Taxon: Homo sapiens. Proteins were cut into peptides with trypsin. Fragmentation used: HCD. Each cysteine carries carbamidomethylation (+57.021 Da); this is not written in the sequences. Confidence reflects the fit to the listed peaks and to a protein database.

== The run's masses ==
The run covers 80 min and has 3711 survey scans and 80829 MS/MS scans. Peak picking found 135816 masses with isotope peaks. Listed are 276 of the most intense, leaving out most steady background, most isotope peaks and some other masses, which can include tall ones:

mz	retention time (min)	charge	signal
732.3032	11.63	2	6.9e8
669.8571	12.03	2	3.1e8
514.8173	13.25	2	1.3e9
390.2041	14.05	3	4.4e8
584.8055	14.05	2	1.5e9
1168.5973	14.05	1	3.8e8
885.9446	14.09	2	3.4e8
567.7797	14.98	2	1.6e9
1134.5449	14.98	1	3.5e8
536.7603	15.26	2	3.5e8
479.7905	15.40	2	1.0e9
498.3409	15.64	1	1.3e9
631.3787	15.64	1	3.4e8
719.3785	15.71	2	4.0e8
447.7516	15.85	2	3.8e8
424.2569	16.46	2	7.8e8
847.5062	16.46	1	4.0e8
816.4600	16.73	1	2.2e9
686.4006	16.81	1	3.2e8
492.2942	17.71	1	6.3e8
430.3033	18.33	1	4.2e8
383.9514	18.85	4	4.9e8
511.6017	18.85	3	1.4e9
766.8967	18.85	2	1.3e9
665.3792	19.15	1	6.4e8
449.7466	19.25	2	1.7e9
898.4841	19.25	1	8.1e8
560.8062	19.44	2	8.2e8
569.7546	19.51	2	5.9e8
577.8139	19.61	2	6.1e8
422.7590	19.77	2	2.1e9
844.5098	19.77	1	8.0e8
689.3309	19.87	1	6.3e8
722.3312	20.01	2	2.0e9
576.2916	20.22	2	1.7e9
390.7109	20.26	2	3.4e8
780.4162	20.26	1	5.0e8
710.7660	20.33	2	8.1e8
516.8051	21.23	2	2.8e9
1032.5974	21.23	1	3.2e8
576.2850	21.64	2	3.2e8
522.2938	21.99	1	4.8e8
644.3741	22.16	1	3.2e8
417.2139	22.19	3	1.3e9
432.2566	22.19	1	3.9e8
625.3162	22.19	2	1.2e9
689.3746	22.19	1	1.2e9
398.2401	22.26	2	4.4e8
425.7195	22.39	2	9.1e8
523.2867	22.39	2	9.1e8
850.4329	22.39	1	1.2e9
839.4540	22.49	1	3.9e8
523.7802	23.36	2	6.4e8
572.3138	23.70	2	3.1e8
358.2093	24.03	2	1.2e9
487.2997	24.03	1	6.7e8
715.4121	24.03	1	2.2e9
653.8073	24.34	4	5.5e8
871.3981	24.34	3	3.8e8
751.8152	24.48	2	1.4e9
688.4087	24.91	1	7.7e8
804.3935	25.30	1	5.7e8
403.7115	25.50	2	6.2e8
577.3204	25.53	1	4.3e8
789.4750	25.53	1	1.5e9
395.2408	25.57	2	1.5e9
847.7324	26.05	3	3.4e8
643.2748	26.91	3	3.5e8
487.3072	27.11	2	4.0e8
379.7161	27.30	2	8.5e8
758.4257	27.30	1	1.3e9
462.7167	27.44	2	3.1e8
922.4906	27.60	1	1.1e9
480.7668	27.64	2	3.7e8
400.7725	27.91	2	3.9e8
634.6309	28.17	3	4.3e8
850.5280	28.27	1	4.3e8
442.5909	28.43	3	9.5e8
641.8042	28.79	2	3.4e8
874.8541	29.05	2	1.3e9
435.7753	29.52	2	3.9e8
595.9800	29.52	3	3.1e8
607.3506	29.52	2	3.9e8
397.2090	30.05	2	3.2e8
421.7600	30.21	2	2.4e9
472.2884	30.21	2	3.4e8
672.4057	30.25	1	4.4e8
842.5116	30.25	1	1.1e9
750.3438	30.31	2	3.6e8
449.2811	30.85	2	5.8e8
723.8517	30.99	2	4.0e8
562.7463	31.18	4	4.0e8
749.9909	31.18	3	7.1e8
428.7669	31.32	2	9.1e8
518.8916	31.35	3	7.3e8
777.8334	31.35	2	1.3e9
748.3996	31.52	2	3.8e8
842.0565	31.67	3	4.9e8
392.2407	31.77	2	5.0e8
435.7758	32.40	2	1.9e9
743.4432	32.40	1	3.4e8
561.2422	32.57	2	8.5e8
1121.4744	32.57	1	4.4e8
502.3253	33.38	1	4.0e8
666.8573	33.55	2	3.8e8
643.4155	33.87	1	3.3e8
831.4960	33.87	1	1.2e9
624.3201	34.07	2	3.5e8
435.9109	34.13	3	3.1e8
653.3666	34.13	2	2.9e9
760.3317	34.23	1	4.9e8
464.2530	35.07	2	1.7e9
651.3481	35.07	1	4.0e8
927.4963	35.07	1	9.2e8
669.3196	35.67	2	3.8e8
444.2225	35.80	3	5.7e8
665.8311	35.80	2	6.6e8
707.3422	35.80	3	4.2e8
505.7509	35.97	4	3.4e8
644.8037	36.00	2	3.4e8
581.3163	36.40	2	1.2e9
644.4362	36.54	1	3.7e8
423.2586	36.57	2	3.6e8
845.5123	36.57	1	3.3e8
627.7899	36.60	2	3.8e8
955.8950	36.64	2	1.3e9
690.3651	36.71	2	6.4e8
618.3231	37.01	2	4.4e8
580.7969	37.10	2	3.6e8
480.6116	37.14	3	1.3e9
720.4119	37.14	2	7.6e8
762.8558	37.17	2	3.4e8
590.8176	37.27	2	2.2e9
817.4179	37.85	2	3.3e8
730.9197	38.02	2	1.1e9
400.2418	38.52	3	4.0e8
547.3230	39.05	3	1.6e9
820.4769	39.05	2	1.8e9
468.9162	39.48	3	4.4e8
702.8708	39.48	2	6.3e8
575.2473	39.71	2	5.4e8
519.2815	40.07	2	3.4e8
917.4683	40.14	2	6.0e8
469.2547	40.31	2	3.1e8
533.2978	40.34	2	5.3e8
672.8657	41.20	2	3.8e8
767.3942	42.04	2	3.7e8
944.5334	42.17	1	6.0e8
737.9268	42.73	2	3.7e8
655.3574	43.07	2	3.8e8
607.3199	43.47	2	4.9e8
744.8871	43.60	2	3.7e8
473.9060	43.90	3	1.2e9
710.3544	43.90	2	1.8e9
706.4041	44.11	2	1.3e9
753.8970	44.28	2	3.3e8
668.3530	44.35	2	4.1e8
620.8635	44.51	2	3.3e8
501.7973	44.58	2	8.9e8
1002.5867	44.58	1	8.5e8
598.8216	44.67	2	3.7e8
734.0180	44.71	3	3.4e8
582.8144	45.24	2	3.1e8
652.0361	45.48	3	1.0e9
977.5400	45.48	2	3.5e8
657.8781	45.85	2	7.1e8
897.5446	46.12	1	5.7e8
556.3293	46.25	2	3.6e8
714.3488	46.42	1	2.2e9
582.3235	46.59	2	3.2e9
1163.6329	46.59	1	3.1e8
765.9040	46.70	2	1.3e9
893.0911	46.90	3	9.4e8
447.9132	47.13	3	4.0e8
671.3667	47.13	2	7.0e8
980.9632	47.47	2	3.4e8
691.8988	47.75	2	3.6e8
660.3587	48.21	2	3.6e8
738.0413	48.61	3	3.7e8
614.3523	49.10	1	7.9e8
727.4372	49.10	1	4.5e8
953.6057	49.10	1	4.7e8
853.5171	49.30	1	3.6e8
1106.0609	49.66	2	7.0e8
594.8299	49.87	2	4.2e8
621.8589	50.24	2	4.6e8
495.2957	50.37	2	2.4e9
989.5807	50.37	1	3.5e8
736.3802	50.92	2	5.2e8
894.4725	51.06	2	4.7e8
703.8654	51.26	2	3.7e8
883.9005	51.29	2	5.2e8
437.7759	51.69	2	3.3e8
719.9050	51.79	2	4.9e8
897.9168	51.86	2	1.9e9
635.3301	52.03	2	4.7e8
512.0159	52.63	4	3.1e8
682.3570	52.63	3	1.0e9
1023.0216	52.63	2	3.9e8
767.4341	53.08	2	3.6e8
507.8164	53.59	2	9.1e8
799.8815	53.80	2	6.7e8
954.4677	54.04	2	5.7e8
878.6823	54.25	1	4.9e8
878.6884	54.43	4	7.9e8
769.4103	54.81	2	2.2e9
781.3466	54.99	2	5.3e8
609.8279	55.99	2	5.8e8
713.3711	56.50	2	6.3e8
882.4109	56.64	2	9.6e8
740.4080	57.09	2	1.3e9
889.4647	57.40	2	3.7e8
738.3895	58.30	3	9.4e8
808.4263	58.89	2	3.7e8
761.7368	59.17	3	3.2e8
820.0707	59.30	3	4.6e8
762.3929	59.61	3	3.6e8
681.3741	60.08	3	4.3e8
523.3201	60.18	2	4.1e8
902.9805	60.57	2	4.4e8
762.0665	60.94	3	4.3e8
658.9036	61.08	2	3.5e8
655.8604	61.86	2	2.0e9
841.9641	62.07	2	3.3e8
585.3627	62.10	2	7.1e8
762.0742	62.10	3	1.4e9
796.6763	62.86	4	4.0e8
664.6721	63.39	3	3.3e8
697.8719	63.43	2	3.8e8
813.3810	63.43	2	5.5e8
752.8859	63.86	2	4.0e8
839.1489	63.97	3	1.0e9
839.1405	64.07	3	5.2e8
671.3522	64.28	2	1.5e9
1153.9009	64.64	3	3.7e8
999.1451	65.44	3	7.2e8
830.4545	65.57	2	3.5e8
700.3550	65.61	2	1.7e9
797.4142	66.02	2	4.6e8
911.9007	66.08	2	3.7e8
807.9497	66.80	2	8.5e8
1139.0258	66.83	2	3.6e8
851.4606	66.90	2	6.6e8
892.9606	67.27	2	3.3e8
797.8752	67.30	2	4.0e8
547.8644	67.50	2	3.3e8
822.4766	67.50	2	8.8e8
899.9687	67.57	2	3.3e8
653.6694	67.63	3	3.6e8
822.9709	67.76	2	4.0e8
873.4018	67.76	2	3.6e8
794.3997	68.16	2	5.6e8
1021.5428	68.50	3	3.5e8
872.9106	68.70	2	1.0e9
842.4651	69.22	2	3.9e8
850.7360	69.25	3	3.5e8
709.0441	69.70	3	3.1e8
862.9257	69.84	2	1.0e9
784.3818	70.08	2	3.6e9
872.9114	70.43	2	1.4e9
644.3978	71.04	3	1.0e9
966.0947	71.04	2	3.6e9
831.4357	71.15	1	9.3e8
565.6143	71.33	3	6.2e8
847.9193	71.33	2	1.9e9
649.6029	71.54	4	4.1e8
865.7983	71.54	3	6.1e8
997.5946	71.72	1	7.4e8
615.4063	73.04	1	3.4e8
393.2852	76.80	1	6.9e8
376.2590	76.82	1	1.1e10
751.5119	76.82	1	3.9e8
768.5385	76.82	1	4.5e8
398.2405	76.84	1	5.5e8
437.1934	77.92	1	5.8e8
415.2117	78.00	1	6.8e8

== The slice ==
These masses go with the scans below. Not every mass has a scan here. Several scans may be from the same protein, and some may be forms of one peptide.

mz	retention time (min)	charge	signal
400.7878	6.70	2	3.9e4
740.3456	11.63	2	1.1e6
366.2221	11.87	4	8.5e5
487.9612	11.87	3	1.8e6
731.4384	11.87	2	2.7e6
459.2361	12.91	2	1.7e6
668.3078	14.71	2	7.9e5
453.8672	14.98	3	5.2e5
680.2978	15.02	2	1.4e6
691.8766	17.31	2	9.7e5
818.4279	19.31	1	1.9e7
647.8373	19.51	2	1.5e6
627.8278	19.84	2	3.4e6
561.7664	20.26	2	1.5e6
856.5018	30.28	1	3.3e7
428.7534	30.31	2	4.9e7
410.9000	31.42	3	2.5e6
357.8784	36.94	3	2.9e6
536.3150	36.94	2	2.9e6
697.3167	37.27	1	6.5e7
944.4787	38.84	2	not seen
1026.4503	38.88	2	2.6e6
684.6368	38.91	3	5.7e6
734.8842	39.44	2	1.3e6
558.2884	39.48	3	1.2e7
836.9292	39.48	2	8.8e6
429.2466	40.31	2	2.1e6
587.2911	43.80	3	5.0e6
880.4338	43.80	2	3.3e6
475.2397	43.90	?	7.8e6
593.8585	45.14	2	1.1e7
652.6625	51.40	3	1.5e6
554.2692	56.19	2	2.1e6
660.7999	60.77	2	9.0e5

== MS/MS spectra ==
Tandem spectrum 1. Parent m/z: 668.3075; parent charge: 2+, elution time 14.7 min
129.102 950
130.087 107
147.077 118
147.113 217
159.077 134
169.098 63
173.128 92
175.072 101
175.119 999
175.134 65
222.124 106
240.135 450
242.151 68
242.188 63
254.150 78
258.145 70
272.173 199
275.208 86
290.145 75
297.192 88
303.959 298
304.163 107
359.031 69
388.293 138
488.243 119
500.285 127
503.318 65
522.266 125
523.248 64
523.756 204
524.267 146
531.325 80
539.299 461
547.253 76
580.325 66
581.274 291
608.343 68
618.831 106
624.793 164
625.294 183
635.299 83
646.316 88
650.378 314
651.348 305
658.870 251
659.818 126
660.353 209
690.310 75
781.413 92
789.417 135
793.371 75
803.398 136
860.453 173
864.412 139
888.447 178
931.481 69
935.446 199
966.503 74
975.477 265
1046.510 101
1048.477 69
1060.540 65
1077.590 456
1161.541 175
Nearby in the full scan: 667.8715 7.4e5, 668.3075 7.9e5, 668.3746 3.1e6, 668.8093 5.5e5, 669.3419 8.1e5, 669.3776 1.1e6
Fragment ions: {"y1": 175.12, "y2": 290.15, "y4": 531.33, "y6": 789.42, "y7": 860.45, "y8": 975.48, "y8++": 488.24, "y9": 1046.51, "y9++": 523.76, "y10": 1161.54, "y10++": 581.27, "y11++": 624.79, "b2": 175.07, "a2": 147.08, "y11++ iso1": 625.29}
Match: SSN(+0.98)ADAEEKLDR
Estimated confidence: 99%
Other candidates: none

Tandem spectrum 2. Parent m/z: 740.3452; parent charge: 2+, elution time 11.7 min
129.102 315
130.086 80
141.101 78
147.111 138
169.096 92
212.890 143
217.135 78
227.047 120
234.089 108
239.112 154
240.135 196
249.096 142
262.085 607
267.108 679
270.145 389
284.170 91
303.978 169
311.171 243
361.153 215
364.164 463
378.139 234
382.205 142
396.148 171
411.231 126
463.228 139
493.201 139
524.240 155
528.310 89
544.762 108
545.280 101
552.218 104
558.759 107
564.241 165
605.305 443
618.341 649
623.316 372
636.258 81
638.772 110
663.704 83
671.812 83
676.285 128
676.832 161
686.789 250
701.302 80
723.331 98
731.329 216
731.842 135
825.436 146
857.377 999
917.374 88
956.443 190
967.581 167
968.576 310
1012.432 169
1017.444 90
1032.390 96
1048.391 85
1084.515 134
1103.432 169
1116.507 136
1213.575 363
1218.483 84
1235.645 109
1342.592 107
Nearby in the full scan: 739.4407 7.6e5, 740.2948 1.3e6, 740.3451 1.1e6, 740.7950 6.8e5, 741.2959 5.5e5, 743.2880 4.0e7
Fragment ions: {"y1": 147.11, "y3": 364.16, "y4": 463.23, "y7": 857.38, "y8": 956.44, "y9": 1084.52, "y10": 1213.58, "y11": 1342.59, "y11++": 671.81, "b2": 267.11, "b3": 396.15, "b4": 524.24, "b5": 623.32, "b8": 1017.44, "b9": 1116.51, "b9++": 558.76, "b10++": 638.77, "y1-H2O": 129.10, "y1-NH3": 130.09, "b2-H2O": 249.10, "b3-H2O": 378.14, "b5-H2O": 605.31, "a2": 239.11, "prec-H2O++": 731.33, "prec-NH3++": 731.84}
Match: HEEKVPCHVCGK
Estimated confidence: 99%
Other candidates: none

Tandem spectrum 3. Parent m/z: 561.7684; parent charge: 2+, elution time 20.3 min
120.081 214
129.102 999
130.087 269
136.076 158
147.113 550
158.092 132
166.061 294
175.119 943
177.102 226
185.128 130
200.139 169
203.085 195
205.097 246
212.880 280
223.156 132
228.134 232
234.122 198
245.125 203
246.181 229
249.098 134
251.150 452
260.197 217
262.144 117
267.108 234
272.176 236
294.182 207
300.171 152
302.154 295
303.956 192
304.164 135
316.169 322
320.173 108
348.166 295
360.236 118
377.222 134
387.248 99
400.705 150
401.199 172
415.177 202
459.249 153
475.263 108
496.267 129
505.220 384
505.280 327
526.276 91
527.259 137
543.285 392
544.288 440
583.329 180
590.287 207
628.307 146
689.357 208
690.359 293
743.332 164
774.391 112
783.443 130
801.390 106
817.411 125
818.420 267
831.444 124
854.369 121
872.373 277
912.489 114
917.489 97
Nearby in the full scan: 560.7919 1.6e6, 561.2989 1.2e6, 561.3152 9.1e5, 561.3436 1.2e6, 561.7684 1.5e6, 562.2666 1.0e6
Fragment ions: {"y1": 147.11, "y2": 294.18, "y5": 628.31, "y6": 743.33, "y7": 872.37, "y8++": 505.22, "b2": 251.15, "b7++": 415.18, "y1-H2O": 129.10, "y1-NH3": 130.09, "y7-H2O": 854.37, "a2": 223.16, "imm(F)": 120.08, "imm(Y)": 136.08}
Match: IHEN(+0.98)GYNFK
Estimated confidence: 98%
Other candidates: none

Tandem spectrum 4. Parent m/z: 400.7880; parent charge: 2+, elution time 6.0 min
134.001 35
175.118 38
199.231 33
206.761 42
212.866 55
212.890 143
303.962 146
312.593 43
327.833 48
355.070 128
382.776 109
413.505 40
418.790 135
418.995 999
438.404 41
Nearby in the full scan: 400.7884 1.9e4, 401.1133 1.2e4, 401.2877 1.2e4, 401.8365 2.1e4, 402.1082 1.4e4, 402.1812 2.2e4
Fragment ions: none made
Match: unassigned

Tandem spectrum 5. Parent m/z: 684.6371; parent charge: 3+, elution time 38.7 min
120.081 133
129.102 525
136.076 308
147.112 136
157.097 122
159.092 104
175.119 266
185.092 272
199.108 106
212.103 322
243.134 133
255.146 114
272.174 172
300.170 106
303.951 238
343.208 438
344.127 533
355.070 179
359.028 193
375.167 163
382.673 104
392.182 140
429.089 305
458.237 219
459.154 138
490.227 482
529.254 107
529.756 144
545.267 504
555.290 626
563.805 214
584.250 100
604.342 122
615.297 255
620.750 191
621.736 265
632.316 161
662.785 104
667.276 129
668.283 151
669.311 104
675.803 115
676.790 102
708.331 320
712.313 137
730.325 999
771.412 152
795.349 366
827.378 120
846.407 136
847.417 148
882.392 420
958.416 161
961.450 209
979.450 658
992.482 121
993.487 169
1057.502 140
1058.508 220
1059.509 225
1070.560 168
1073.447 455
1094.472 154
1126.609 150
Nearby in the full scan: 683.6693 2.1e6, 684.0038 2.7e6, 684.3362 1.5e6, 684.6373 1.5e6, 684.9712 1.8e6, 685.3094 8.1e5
Fragment ions: {"y1": 175.12, "y2": 272.17, "y3": 343.21, "y4": 458.24, "y5": 545.27, "y6": 708.33, "y8": 882.39, "y9": 979.45, "y9++": 490.23, "y10": 1094.47, "b5": 615.30, "b6": 730.33, "b7": 827.38, "b8": 958.42, "b9": 1073.45, "y2-NH3": 255.15, "b6-H2O": 712.31, "b11-NH3++": 620.75, "int PS-CO": 157.10, "int PS": 185.09, "int EL": 243.13, "int DPM": 344.13, "int DPMD": 459.15, "imm(Y)": 136.08}
Match: KDEELDPMDPSSYSDAPR
Estimated confidence: 99%
Other candidates: none
Likely co-fragmented peptide: EGPHYTPPIPNYQPPEGR, charge 3, m/z 683.67; its peaks: y5 555.29, b5 584.25, y7 846.41, b9 992.48, y9 1057.50

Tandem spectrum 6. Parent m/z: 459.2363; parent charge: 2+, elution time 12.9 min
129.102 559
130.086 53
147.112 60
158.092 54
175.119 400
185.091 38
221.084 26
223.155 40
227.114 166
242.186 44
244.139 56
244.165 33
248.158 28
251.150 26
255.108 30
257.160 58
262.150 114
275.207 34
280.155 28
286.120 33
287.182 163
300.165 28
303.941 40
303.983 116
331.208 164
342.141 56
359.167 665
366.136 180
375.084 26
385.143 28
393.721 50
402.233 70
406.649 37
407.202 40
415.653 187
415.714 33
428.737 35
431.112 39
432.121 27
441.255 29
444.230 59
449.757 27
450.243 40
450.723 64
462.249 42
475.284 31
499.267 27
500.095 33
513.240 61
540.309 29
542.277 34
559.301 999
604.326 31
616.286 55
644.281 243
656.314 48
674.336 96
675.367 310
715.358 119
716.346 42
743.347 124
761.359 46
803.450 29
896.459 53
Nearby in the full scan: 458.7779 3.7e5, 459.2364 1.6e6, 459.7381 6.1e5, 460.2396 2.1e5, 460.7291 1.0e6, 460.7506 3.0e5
Fragment ions: {"y1": 175.12, "y4": 462.25, "y5": 559.30, "y5++": 280.16, "y6": 674.34, "y7++": 415.71, "b2": 244.14, "b3": 359.17, "b5": 513.24, "b6": 644.28, "b7": 743.35, "y1-NH3": 158.09, "y2-NH3": 257.16, "y5-NH3": 542.28, "y6-H2O": 656.31, "y7-NH3++": 407.20, "b2-NH3": 227.11, "b3-NH3": 342.14, "a6": 616.29, "a7": 715.36, "prec-NH3++": 450.72, "int PGM": 286.12}
Match: SRDPGMVR
Estimated confidence: 99%
Other candidates: none

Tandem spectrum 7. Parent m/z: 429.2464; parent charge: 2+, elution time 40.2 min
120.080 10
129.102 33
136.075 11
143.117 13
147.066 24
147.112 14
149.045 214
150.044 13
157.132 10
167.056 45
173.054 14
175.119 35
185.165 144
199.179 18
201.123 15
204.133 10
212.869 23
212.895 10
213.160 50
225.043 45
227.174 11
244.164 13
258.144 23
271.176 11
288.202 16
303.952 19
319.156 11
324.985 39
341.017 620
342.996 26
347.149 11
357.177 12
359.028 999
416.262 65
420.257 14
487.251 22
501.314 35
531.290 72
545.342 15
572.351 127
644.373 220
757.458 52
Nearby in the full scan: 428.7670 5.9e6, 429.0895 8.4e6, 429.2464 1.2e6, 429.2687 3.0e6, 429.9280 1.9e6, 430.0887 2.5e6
Fragment ions: {"y1": 175.12, "y2": 288.20, "y4": 501.31, "y5": 572.35, "b2": 173.05, "b4": 357.18, "y2-NH3": 271.18, "a3": 258.14}
Match: GN(+0.98)LANVIR
Estimated confidence: 80%
Other candidates: none

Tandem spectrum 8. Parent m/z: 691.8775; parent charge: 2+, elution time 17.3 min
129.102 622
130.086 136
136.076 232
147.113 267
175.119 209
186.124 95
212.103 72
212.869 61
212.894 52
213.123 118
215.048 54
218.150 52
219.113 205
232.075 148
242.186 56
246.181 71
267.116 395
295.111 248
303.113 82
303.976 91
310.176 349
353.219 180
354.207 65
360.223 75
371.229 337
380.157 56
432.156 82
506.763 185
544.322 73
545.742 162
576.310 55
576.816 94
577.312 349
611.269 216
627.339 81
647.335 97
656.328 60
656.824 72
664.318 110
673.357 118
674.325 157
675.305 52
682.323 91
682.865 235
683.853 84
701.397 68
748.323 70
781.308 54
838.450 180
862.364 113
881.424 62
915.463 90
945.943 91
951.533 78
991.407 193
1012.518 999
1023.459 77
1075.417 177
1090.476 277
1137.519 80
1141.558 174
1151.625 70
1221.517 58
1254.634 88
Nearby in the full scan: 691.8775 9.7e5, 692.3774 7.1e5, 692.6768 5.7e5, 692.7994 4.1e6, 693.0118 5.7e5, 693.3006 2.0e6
Fragment ions: {"y1": 175.12, "y5": 544.32, "y6": 673.36, "y10": 915.46, "y11": 1012.52, "y11++": 506.76, "y12": 1141.56, "y13": 1254.63, "b2": 242.19, "b3": 371.23, "b3-H2O": 353.22, "prec-H2O++": 682.87, "int PGG": 212.10}
Match: KLEPGGGAEAQAVR
Estimated confidence: 99%
Other candidates: none

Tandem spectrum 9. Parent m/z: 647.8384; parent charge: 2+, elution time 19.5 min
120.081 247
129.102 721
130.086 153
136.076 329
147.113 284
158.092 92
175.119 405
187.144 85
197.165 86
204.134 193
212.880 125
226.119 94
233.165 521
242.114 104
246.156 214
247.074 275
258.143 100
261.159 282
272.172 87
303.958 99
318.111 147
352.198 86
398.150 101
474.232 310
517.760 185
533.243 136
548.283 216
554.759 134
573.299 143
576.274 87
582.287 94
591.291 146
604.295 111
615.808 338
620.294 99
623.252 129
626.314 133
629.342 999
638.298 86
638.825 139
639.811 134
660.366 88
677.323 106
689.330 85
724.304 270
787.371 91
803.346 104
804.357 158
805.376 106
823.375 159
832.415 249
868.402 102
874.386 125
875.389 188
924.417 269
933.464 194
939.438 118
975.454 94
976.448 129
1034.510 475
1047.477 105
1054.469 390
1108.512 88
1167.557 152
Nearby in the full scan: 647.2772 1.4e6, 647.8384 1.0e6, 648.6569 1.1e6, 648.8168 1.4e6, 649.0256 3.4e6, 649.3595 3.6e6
Fragment ions: {"y1": 147.11, "y2": 204.13, "y6": 660.37, "y8": 832.42, "y9": 933.46, "y10": 1034.51, "y10++": 517.76, "y11++": 591.29, "b2": 261.16, "y1-H2O": 129.10, "y1-NH3": 130.09, "y11-H2O++": 582.29, "a2": 233.17, "prec-H2O++": 638.83, "imm(F)": 120.08}
Match: IFTTGDVNKDGK
Estimated confidence: 99%
Other candidates: none

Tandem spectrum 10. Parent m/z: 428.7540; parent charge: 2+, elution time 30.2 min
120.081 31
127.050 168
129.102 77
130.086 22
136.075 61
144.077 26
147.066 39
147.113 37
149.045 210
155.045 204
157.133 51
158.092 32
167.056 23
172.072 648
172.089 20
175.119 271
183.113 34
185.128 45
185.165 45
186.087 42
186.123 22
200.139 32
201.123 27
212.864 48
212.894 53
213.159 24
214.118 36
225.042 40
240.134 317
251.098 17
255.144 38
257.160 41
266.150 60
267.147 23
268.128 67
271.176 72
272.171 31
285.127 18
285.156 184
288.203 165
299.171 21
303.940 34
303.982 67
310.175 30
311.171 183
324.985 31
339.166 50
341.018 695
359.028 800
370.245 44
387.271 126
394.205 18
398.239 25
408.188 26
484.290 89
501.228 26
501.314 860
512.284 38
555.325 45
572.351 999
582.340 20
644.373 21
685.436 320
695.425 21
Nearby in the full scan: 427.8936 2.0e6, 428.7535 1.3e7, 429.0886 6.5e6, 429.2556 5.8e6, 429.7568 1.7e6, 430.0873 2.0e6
Fragment ions: {"y1": 175.12, "y2": 288.20, "y3": 387.27, "y4": 501.31, "y5": 572.35, "y6": 685.44, "b2": 172.07, "b3": 285.16, "y1-NH3": 158.09, "y2-NH3": 271.18, "y3-NH3": 370.25, "y4-NH3": 484.29, "y5-NH3": 555.33, "b2-NH3": 155.05, "b3-H2O": 267.15, "b3-NH3": 268.13, "b4-NH3": 339.17, "a2": 144.08, "a3": 257.16, "int LA-CO": 157.13, "int LA": 185.13, "int VI-CO": 185.17, "int AN": 186.09, "int NV-CO": 186.12, "int VI": 213.16, "int NV": 214.12, "int NLA": 299.17, "int LANV": 398.24}
Match: GNLANVIR
Estimated confidence: 99%
Other candidates: none

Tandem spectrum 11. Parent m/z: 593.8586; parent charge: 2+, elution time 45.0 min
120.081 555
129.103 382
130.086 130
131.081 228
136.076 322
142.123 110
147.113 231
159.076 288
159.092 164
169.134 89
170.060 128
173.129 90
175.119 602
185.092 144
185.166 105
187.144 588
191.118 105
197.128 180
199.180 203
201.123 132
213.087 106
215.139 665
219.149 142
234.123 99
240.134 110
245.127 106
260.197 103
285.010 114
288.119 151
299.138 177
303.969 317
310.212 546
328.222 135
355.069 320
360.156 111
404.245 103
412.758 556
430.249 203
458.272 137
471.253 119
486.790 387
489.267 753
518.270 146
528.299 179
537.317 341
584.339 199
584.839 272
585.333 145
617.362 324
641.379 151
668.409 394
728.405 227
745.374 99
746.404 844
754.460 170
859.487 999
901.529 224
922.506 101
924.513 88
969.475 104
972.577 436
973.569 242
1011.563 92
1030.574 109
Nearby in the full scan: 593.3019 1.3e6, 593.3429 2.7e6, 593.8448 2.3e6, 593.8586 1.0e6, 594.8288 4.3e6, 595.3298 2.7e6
Fragment ions: {"y1": 147.11, "y6": 746.40, "y7": 859.49, "y7++": 430.25, "y8": 972.58, "y8++": 486.79, "y9++": 537.32, "b2": 215.14, "b3": 328.22, "y1-H2O": 129.10, "y1-NH3": 130.09, "b2-H2O": 197.13, "b3-H2O": 310.21, "a2": 187.14}
Match: ITLITEQLQK
Estimated confidence: 75%
Other candidates: none

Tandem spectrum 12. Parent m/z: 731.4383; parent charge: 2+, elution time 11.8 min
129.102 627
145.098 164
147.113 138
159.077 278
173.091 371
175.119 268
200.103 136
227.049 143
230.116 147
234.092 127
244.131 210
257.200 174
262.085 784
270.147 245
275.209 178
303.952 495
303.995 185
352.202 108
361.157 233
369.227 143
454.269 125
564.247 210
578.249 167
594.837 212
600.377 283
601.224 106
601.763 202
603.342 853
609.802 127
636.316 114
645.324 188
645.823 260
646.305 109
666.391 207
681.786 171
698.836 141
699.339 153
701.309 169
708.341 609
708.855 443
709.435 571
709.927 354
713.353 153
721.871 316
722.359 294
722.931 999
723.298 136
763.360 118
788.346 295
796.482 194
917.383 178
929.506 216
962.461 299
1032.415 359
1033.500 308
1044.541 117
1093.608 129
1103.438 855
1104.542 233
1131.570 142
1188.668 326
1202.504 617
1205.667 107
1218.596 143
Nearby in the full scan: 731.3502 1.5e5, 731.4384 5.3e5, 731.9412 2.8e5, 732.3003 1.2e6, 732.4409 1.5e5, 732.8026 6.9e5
Fragment ions: {"y1": 175.12, "y3": 369.23, "y6": 666.39, "y11": 1205.67, "y11++": 603.34, "b2": 257.20, "b7": 796.48, "y3-NH3": 352.20, "y11-NH3": 1188.67, "y11-NH3++": 594.84, "prec-NH3++": 722.93}
Match: KKPNATRPVTPPR
Estimated confidence: 90%
Other candidates: none
Likely co-fragmented peptide: TCVADESHAGCEK, charge 2, m/z 732.30; its peaks: y1 147.11, b2 262.09, b3 361.16, y5 564.25, y6 701.31, y8 917.38, y9 1032.42

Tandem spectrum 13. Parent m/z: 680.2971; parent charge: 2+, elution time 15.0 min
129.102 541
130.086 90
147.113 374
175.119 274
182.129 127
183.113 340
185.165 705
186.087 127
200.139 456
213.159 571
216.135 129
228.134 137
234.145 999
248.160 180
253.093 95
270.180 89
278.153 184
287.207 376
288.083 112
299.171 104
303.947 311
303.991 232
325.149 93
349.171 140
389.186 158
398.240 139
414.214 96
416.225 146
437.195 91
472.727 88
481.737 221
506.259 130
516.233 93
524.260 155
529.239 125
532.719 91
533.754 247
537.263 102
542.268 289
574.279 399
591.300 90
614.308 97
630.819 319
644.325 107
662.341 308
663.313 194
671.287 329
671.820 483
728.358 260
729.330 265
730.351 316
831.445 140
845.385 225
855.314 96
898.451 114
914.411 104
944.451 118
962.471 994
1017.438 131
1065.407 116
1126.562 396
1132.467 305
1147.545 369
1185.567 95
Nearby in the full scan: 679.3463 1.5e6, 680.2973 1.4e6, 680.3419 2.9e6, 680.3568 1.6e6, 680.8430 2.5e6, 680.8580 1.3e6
Fragment ions: {"y1": 147.11, "y2": 278.15, "y4": 506.26, "y6": 730.35, "y7": 845.39, "y9": 1017.44, "y10": 1132.47, "b2": 228.13, "y1-H2O": 129.10, "y1-NH3": 130.09, "y3-H2O": 389.19, "b3-H2O": 325.15, "b10-NH3": 1065.41, "b10-H2O++": 532.72, "a2": 200.14, "prec-H2O++": 671.29, "int DGD": 288.08}
Match: QVDGDN(+0.98)SHVEMK
Estimated confidence: 99%
Other candidates: none

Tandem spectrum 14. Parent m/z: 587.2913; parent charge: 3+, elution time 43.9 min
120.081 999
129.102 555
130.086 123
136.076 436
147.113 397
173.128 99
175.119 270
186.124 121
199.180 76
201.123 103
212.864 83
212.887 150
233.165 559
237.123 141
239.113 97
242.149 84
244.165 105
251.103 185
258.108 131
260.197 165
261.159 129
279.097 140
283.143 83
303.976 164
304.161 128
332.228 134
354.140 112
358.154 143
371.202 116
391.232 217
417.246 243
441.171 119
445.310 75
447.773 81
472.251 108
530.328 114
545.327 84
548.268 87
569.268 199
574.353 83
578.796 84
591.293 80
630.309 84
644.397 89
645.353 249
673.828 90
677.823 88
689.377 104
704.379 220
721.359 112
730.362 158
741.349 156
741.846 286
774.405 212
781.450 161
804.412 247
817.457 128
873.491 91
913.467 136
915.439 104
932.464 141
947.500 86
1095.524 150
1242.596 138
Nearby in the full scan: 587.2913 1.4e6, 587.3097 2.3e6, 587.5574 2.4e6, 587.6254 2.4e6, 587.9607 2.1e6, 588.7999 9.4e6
Fragment ions: {"y1": 147.11, "y3": 332.23, "y4": 445.31, "y5": 574.35, "y6": 689.38, "y7": 804.41, "y8": 932.46, "y9": 1095.52, "y9++": 548.27, "y10": 1242.60, "b2": 261.16, "y1-H2O": 129.10, "y1-NH3": 130.09, "y8-NH3": 915.44, "y12-H2O++": 741.35, "y12-NH3++": 741.85, "b3-H2O": 371.20, "a2": 233.17, "int GK": 186.12, "int LQ": 242.15, "int QE": 258.11, "imm(F)": 120.08, "imm(Y)": 136.08}
Match: FLQEFYQDDELGKK
Estimated confidence: 99%
Other candidates: none

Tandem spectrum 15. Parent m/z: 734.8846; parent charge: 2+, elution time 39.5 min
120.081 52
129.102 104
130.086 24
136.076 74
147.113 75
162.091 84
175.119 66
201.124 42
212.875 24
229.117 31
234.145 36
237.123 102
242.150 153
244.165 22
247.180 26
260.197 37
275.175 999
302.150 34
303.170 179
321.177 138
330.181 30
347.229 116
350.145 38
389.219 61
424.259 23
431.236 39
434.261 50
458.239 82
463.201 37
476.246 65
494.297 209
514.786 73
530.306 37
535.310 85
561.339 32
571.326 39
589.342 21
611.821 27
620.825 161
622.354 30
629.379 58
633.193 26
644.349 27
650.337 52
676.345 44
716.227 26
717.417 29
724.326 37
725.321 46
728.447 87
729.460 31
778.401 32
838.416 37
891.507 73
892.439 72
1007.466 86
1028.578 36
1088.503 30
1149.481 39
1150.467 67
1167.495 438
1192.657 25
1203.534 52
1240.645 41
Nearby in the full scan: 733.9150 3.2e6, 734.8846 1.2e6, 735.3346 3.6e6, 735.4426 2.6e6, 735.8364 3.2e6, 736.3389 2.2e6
Fragment ions: {"y1": 175.12, "y4": 431.24, "y5": 530.31, "y6": 629.38, "y7": 728.45, "y8": 891.51, "y9++": 514.79, "y11": 1240.65, "y11++": 620.83, "b2": 229.12, "y11-H2O++": 611.82, "y12-H2O++": 676.35, "a2": 201.12, "imm(Y)": 136.08}
Match: VEPDHYVVVGAQR
Estimated confidence: 99%
Other candidates: none

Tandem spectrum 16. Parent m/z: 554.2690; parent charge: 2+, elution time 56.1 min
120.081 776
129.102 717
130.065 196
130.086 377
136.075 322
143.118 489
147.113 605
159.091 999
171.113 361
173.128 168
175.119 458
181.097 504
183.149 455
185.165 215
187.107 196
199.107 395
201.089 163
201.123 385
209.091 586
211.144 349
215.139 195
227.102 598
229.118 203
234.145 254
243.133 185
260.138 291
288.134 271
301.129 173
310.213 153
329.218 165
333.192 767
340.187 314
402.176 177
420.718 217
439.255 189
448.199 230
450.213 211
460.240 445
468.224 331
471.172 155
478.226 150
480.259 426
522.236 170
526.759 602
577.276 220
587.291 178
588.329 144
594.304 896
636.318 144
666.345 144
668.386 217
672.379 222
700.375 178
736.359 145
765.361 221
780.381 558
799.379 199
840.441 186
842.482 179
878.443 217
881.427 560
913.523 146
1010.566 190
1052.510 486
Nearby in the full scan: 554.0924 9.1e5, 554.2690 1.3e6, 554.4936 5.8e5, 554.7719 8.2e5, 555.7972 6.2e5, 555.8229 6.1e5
Fragment ions: {"y1": 147.11, "y2": 333.19, "y3": 480.26, "y4": 594.30, "y5": 780.38, "y6": 881.43, "b2": 227.10, "y1-H2O": 129.10, "y1-NH3": 130.09, "y4-NH3": 577.28, "b2-H2O": 209.09, "a2": 199.11, "int TWN": 402.18, "int WNF": 448.20, "imm(F)": 120.08, "imm(W)": 159.09}
Match: EPTWNFWK
Estimated confidence: 99%
Other candidates: none

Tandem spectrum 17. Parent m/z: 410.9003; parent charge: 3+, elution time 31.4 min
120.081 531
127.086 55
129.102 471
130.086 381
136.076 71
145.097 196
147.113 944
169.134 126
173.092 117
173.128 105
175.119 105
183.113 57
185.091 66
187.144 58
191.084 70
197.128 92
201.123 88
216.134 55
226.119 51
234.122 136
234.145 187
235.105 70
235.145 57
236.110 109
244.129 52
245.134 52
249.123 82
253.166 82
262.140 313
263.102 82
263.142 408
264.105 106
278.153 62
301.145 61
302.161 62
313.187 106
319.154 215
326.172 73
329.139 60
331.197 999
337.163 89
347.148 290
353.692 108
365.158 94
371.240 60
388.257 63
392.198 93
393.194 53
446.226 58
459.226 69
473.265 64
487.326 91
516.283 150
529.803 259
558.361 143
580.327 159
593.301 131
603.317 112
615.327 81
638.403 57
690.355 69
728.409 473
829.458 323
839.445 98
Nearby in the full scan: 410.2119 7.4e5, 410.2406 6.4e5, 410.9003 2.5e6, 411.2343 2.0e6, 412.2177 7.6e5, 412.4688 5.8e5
Fragment ions: {"y1": 147.11, "y2": 234.15, "y3": 331.20, "y4": 446.23, "y8++": 473.27, "y9++": 529.80, "y10++": 580.33, "b2": 173.09, "b6": 638.40, "y1-H2O": 129.10, "y1-NH3": 130.09, "y2-H2O": 216.13, "y3-H2O": 313.19, "a2": 145.10, "int PV-CO": 169.13, "int PS": 185.09, "int PV": 197.13, "int FD": 263.10, "int TIR": 371.24, "int PVFD": 459.23, "imm(F)": 120.08}
Match: ATIRPVFDPSK
Estimated confidence: 99%
Other candidates: none

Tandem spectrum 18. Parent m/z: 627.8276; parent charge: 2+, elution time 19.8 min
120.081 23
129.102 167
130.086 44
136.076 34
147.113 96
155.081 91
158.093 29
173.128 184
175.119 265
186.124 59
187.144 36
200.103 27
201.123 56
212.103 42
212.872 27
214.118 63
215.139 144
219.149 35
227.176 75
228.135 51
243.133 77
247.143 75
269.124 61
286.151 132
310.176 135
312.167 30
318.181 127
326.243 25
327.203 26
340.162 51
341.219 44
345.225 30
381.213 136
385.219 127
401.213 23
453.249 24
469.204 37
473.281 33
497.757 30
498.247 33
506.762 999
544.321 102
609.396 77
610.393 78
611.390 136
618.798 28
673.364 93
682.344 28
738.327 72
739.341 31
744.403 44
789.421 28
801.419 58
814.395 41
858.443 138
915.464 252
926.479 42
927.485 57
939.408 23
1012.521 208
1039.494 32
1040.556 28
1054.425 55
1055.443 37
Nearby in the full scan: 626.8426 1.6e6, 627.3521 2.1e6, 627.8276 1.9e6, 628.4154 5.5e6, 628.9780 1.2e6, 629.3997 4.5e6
Against scan 8, the neutral mass is about 128.10 Da lighter. Recurring here: that scan's y1, y5, y6, y10, y11 and y11++. Moved by the same mass: scan 8's b3 to 243.13 (b2 here).
Fragment ions: {"y1": 175.12, "y3": 345.23, "y4": 473.28, "y5": 544.32, "y6": 673.36, "y7": 744.40, "y8": 801.42, "y8++": 401.21, "y9": 858.44, "y10": 915.46, "y11": 1012.52, "y11++": 506.76, "b2": 243.13, "y1-NH3": 158.09, "y11-H2O++": 497.76, "y11-NH3++": 498.25, "a2": 215.14, "int PG": 155.08, "int AQ": 200.10, "int PGG": 212.10, "int PGGG": 269.12, "int PGGGA": 340.16, "int PGGGAE": 469.20}
Match: LEPGGGAEAQAVR
Estimated confidence: 99%
Other candidates: none

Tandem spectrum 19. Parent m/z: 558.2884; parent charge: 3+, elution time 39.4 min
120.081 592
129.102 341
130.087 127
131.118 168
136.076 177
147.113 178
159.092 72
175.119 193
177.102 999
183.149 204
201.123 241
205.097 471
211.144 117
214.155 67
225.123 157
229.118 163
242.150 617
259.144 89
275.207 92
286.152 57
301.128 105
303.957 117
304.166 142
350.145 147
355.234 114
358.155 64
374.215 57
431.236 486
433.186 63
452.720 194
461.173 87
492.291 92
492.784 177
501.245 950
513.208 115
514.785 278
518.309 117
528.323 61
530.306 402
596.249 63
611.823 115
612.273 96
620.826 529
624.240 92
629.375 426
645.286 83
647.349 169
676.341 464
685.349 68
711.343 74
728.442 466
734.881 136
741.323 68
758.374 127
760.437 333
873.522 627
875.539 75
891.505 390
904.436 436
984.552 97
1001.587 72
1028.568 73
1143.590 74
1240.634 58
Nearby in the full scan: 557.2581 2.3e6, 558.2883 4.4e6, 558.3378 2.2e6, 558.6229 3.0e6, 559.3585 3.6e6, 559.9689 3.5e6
Relative to scan 15, the neutral mass is about 204.09 Da heavier. The two peak together, so the shorter may have broken off the longer in the ion source. Recurring here: scan 15's y4, y5, y6, y7, y8, y9++, y11 and y11++.
Fragment ions: {"y1": 175.12, "y3": 374.22, "y4": 431.24, "y5": 530.31, "y6": 629.38, "y7": 728.44, "y8": 891.51, "y9": 1028.57, "y9++": 514.79, "y10": 1143.59, "y11": 1240.63, "y11++": 620.83, "y12++": 685.35, "y13++": 734.88, "b2": 205.10, "b3": 304.17, "b6": 645.29, "y11-H2O++": 611.82, "y12-H2O++": 676.34, "b3-H2O": 286.15, "a2": 177.10, "int VE-CO": 201.12, "int VE": 229.12, "int HY": 301.13, "int PDH": 350.15, "int PDHY": 513.21, "int PDHYVV": 711.34, "imm(F)": 120.08, "imm(Y)": 136.08}
Match: GFVEPDHYVVVGAQR
Estimated confidence: 99%
Other candidates: none
Likely co-fragmented peptide: IQILEGWKK, charge 2, m/z 557.84; its peaks: y1 147.11, b2 242.15, y2 275.21, b3 355.23, y4 518.31, y5 647.35, y6 760.44, y7 873.52

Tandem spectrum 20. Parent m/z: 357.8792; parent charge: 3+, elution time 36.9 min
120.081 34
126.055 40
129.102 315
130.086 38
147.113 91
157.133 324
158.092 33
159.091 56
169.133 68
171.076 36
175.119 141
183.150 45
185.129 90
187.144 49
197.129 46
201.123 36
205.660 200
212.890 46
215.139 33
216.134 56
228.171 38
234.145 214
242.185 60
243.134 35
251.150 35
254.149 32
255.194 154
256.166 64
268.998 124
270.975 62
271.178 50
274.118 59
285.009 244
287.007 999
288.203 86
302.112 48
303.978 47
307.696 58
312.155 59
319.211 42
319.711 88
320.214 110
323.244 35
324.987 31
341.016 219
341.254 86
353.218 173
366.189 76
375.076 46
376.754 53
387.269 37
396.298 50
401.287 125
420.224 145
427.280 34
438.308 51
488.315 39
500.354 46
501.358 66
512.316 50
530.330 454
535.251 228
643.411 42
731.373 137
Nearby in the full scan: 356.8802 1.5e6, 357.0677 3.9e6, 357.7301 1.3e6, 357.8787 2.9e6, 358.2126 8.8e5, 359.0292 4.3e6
Fragment ions: {"y1": 147.11, "y2": 234.15, "y3": 420.22, "y4": 535.25, "y6": 731.37, "y6++": 366.19, "b2": 242.19, "b3": 341.25, "b4": 438.31, "y1-H2O": 129.10, "y1-NH3": 130.09, "y2-H2O": 216.13, "b3-H2O": 323.24, "imm(W)": 159.09}
Match: IKVPVDWSK
Estimated confidence: 99%
Other candidates: none

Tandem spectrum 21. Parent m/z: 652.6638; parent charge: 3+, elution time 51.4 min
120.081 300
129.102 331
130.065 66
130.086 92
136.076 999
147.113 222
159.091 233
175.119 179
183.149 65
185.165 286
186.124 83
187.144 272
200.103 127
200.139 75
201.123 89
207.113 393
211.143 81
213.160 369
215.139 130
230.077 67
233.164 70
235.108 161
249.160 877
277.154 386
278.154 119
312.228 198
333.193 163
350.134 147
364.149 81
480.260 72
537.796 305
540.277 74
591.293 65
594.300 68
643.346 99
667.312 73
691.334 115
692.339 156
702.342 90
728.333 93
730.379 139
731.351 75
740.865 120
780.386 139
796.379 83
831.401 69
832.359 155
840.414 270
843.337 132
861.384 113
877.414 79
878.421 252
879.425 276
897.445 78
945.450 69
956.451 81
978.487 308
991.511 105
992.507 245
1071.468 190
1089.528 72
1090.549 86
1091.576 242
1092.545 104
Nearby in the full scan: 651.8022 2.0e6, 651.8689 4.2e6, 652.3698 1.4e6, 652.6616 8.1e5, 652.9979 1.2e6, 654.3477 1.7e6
Relative to scan 16, this peptide measures about 848.45 Da heavier. Shared peaks include scan 16's y1, y2, y3, y4 and y5.
Fragment ions: {"y1": 147.11, "y2": 333.19, "y3": 480.26, "y4": 594.30, "y5": 780.39, "y12++": 740.87, "y14++": 840.41, "b2": 277.15, "b9": 978.49, "y1-H2O": 129.10, "y1-NH3": 130.09, "y8-H2O": 1089.53, "y13-NH3++": 796.38, "y14-H2O++": 831.40, "a2": 249.16, "imm(F)": 120.08, "imm(Y)": 136.08, "imm(W)": 159.09}
Match: YLAQTSGKEPTWNFWK
Estimated confidence: 99%
Other candidates: none

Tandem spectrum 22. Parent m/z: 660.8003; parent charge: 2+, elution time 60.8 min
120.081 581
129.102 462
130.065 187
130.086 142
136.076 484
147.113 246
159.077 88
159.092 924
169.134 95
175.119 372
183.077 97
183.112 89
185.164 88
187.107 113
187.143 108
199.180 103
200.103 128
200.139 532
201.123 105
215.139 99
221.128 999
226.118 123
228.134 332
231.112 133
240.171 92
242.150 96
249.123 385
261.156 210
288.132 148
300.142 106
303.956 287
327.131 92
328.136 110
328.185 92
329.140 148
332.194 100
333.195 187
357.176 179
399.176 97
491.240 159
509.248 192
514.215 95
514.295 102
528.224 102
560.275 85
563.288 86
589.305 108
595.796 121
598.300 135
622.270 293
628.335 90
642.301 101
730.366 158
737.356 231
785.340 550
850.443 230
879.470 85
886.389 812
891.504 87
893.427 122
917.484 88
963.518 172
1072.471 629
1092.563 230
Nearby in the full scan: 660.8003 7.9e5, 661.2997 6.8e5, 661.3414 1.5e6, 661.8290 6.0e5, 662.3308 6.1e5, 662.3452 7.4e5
Fragment ions: {"y1": 175.12, "y4": 491.24, "y5": 622.27, "y6": 785.34, "y7": 886.39, "y8": 1072.47, "b2": 249.12, "y8-NH3++": 528.22, "b2-H2O": 231.11, "a2": 221.13, "int WT": 288.13, "imm(F)": 120.08, "imm(Y)": 136.08, "imm(W)": 159.09}
Match: TFWTYMMNAR
Estimated confidence: 99%
Other candidates: none

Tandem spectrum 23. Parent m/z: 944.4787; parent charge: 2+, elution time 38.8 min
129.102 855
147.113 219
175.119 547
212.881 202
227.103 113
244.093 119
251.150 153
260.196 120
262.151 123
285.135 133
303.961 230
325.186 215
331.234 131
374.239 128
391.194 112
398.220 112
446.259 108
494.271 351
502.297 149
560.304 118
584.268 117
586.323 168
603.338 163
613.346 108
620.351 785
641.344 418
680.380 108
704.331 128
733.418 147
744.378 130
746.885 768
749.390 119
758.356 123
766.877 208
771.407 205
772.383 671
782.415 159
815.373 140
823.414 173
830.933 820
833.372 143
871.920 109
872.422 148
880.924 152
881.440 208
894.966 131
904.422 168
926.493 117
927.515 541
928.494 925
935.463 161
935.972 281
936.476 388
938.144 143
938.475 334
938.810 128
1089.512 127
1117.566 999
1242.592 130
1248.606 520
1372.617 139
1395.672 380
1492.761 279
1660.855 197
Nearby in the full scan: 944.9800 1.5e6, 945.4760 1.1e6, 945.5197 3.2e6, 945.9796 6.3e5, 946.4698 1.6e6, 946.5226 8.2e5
Fragment ions: {"y1": 147.11, "y10": 1242.59, "y1-H2O": 129.10, "y14-NH3++": 871.92, "b7-H2O": 938.48, "prec-H2O++": 935.46, "prec-NH3++": 935.97, "y14-NH3++ iso1": 872.42, "prec-NH3++ iso1": 936.48}
Match: KFLQEFYQDDELGKK
Estimated confidence: 60%
Other candidates: none

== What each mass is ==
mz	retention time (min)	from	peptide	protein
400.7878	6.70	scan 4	not assigned	-
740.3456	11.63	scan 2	HEEKVPCHVCGK	MAZ
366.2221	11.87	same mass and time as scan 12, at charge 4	KKPNATRPVTPPR	PPP1CC
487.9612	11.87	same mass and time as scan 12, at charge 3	KKPNATRPVTPPR	PPP1CC
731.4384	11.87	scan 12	KKPNATRPVTPPR	PPP1CC
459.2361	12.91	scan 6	SRDPGMVR	MCM7
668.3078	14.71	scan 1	SSN(+0.98)ADAEEKLDR	PQBP1
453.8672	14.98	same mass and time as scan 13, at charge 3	QVDGDN(+0.98)SHVEMK	TFRC
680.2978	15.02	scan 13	QVDGDN(+0.98)SHVEMK	TFRC
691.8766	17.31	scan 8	KLEPGGGAEAQAVR	FLNC
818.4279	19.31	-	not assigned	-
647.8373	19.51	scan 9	IFTTGDVNKDGK	SLC25A24
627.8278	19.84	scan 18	LEPGGGAEAQAVR	FLNC
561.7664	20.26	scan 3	IHEN(+0.98)GYNFK	NEK7 (or a close relative)
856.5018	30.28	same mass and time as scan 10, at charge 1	GNLANVIR	SLC25A5 (or a close relative)
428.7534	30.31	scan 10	GNLANVIR	SLC25A5 (or a close relative)
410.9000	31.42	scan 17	ATIRPVFDPSK	FLNC
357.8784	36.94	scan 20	IKVPVDWSK	PLS3
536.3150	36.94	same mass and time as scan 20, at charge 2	IKVPVDWSK	PLS3
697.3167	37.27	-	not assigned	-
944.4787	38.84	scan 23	KFLQEFYQDDELGKK (uncertain)	MCM7, if the peptide is right
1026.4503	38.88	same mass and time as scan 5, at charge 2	KDEELDPMDPSSYSDAPR	PQBP1
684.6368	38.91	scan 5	KDEELDPMDPSSYSDAPR	PQBP1
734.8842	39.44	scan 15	VEPDHYVVVGAQR	TFRC
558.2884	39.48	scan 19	GFVEPDHYVVVGAQR	TFRC
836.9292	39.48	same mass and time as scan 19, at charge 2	GFVEPDHYVVVGAQR	TFRC
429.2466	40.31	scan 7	GN(+0.98)LANVIR (uncertain)	SLC25A5 (or a close relative), if the peptide is right
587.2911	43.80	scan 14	FLQEFYQDDELGKK	MCM7
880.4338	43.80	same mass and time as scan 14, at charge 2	FLQEFYQDDELGKK	MCM7
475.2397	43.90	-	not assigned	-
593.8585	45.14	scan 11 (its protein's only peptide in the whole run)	ITLITEQLQK (uncertain)	FAM53C, if the peptide is right (rests on one peptide)
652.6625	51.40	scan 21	YLAQTSGKEPTWNFWK	GPX7
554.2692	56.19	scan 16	EPTWNFWK	GPX7
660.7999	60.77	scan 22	TFWTYMMNAR	APEX1

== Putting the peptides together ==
- Scans 1 and 5: 2 peptides of Polyglutamine-binding protein 1 (PQBP1, O60828). These scans cover residues 94-105 and 197-214 of its 265 residues.
- Scans 6 and 14: 2 peptides of DNA replication licensing factor MCM7 (MCM7, P33993). These scans cover residues 16-29 and 113-120 of its 719 residues. Scan 23 may belong here too.
- Scans 8, 17 and 18: 3 peptides of Filamin-C (FLNC, Q14315). These scans cover residues 1014-1027 and 1147-1157 of its 2725 residues.
- Scans 13, 15 and 19: 3 peptides of Transferrin receptor protein 1 (TFRC, P02786). These scans cover residues 28-39 and 395-409 of its 760 residues.
- Scans 16 and 21: 2 peptides of Glutathione peroxidase 7 (GPX7, Q96SL4). These scans cover residues 131-146 of its 187 residues.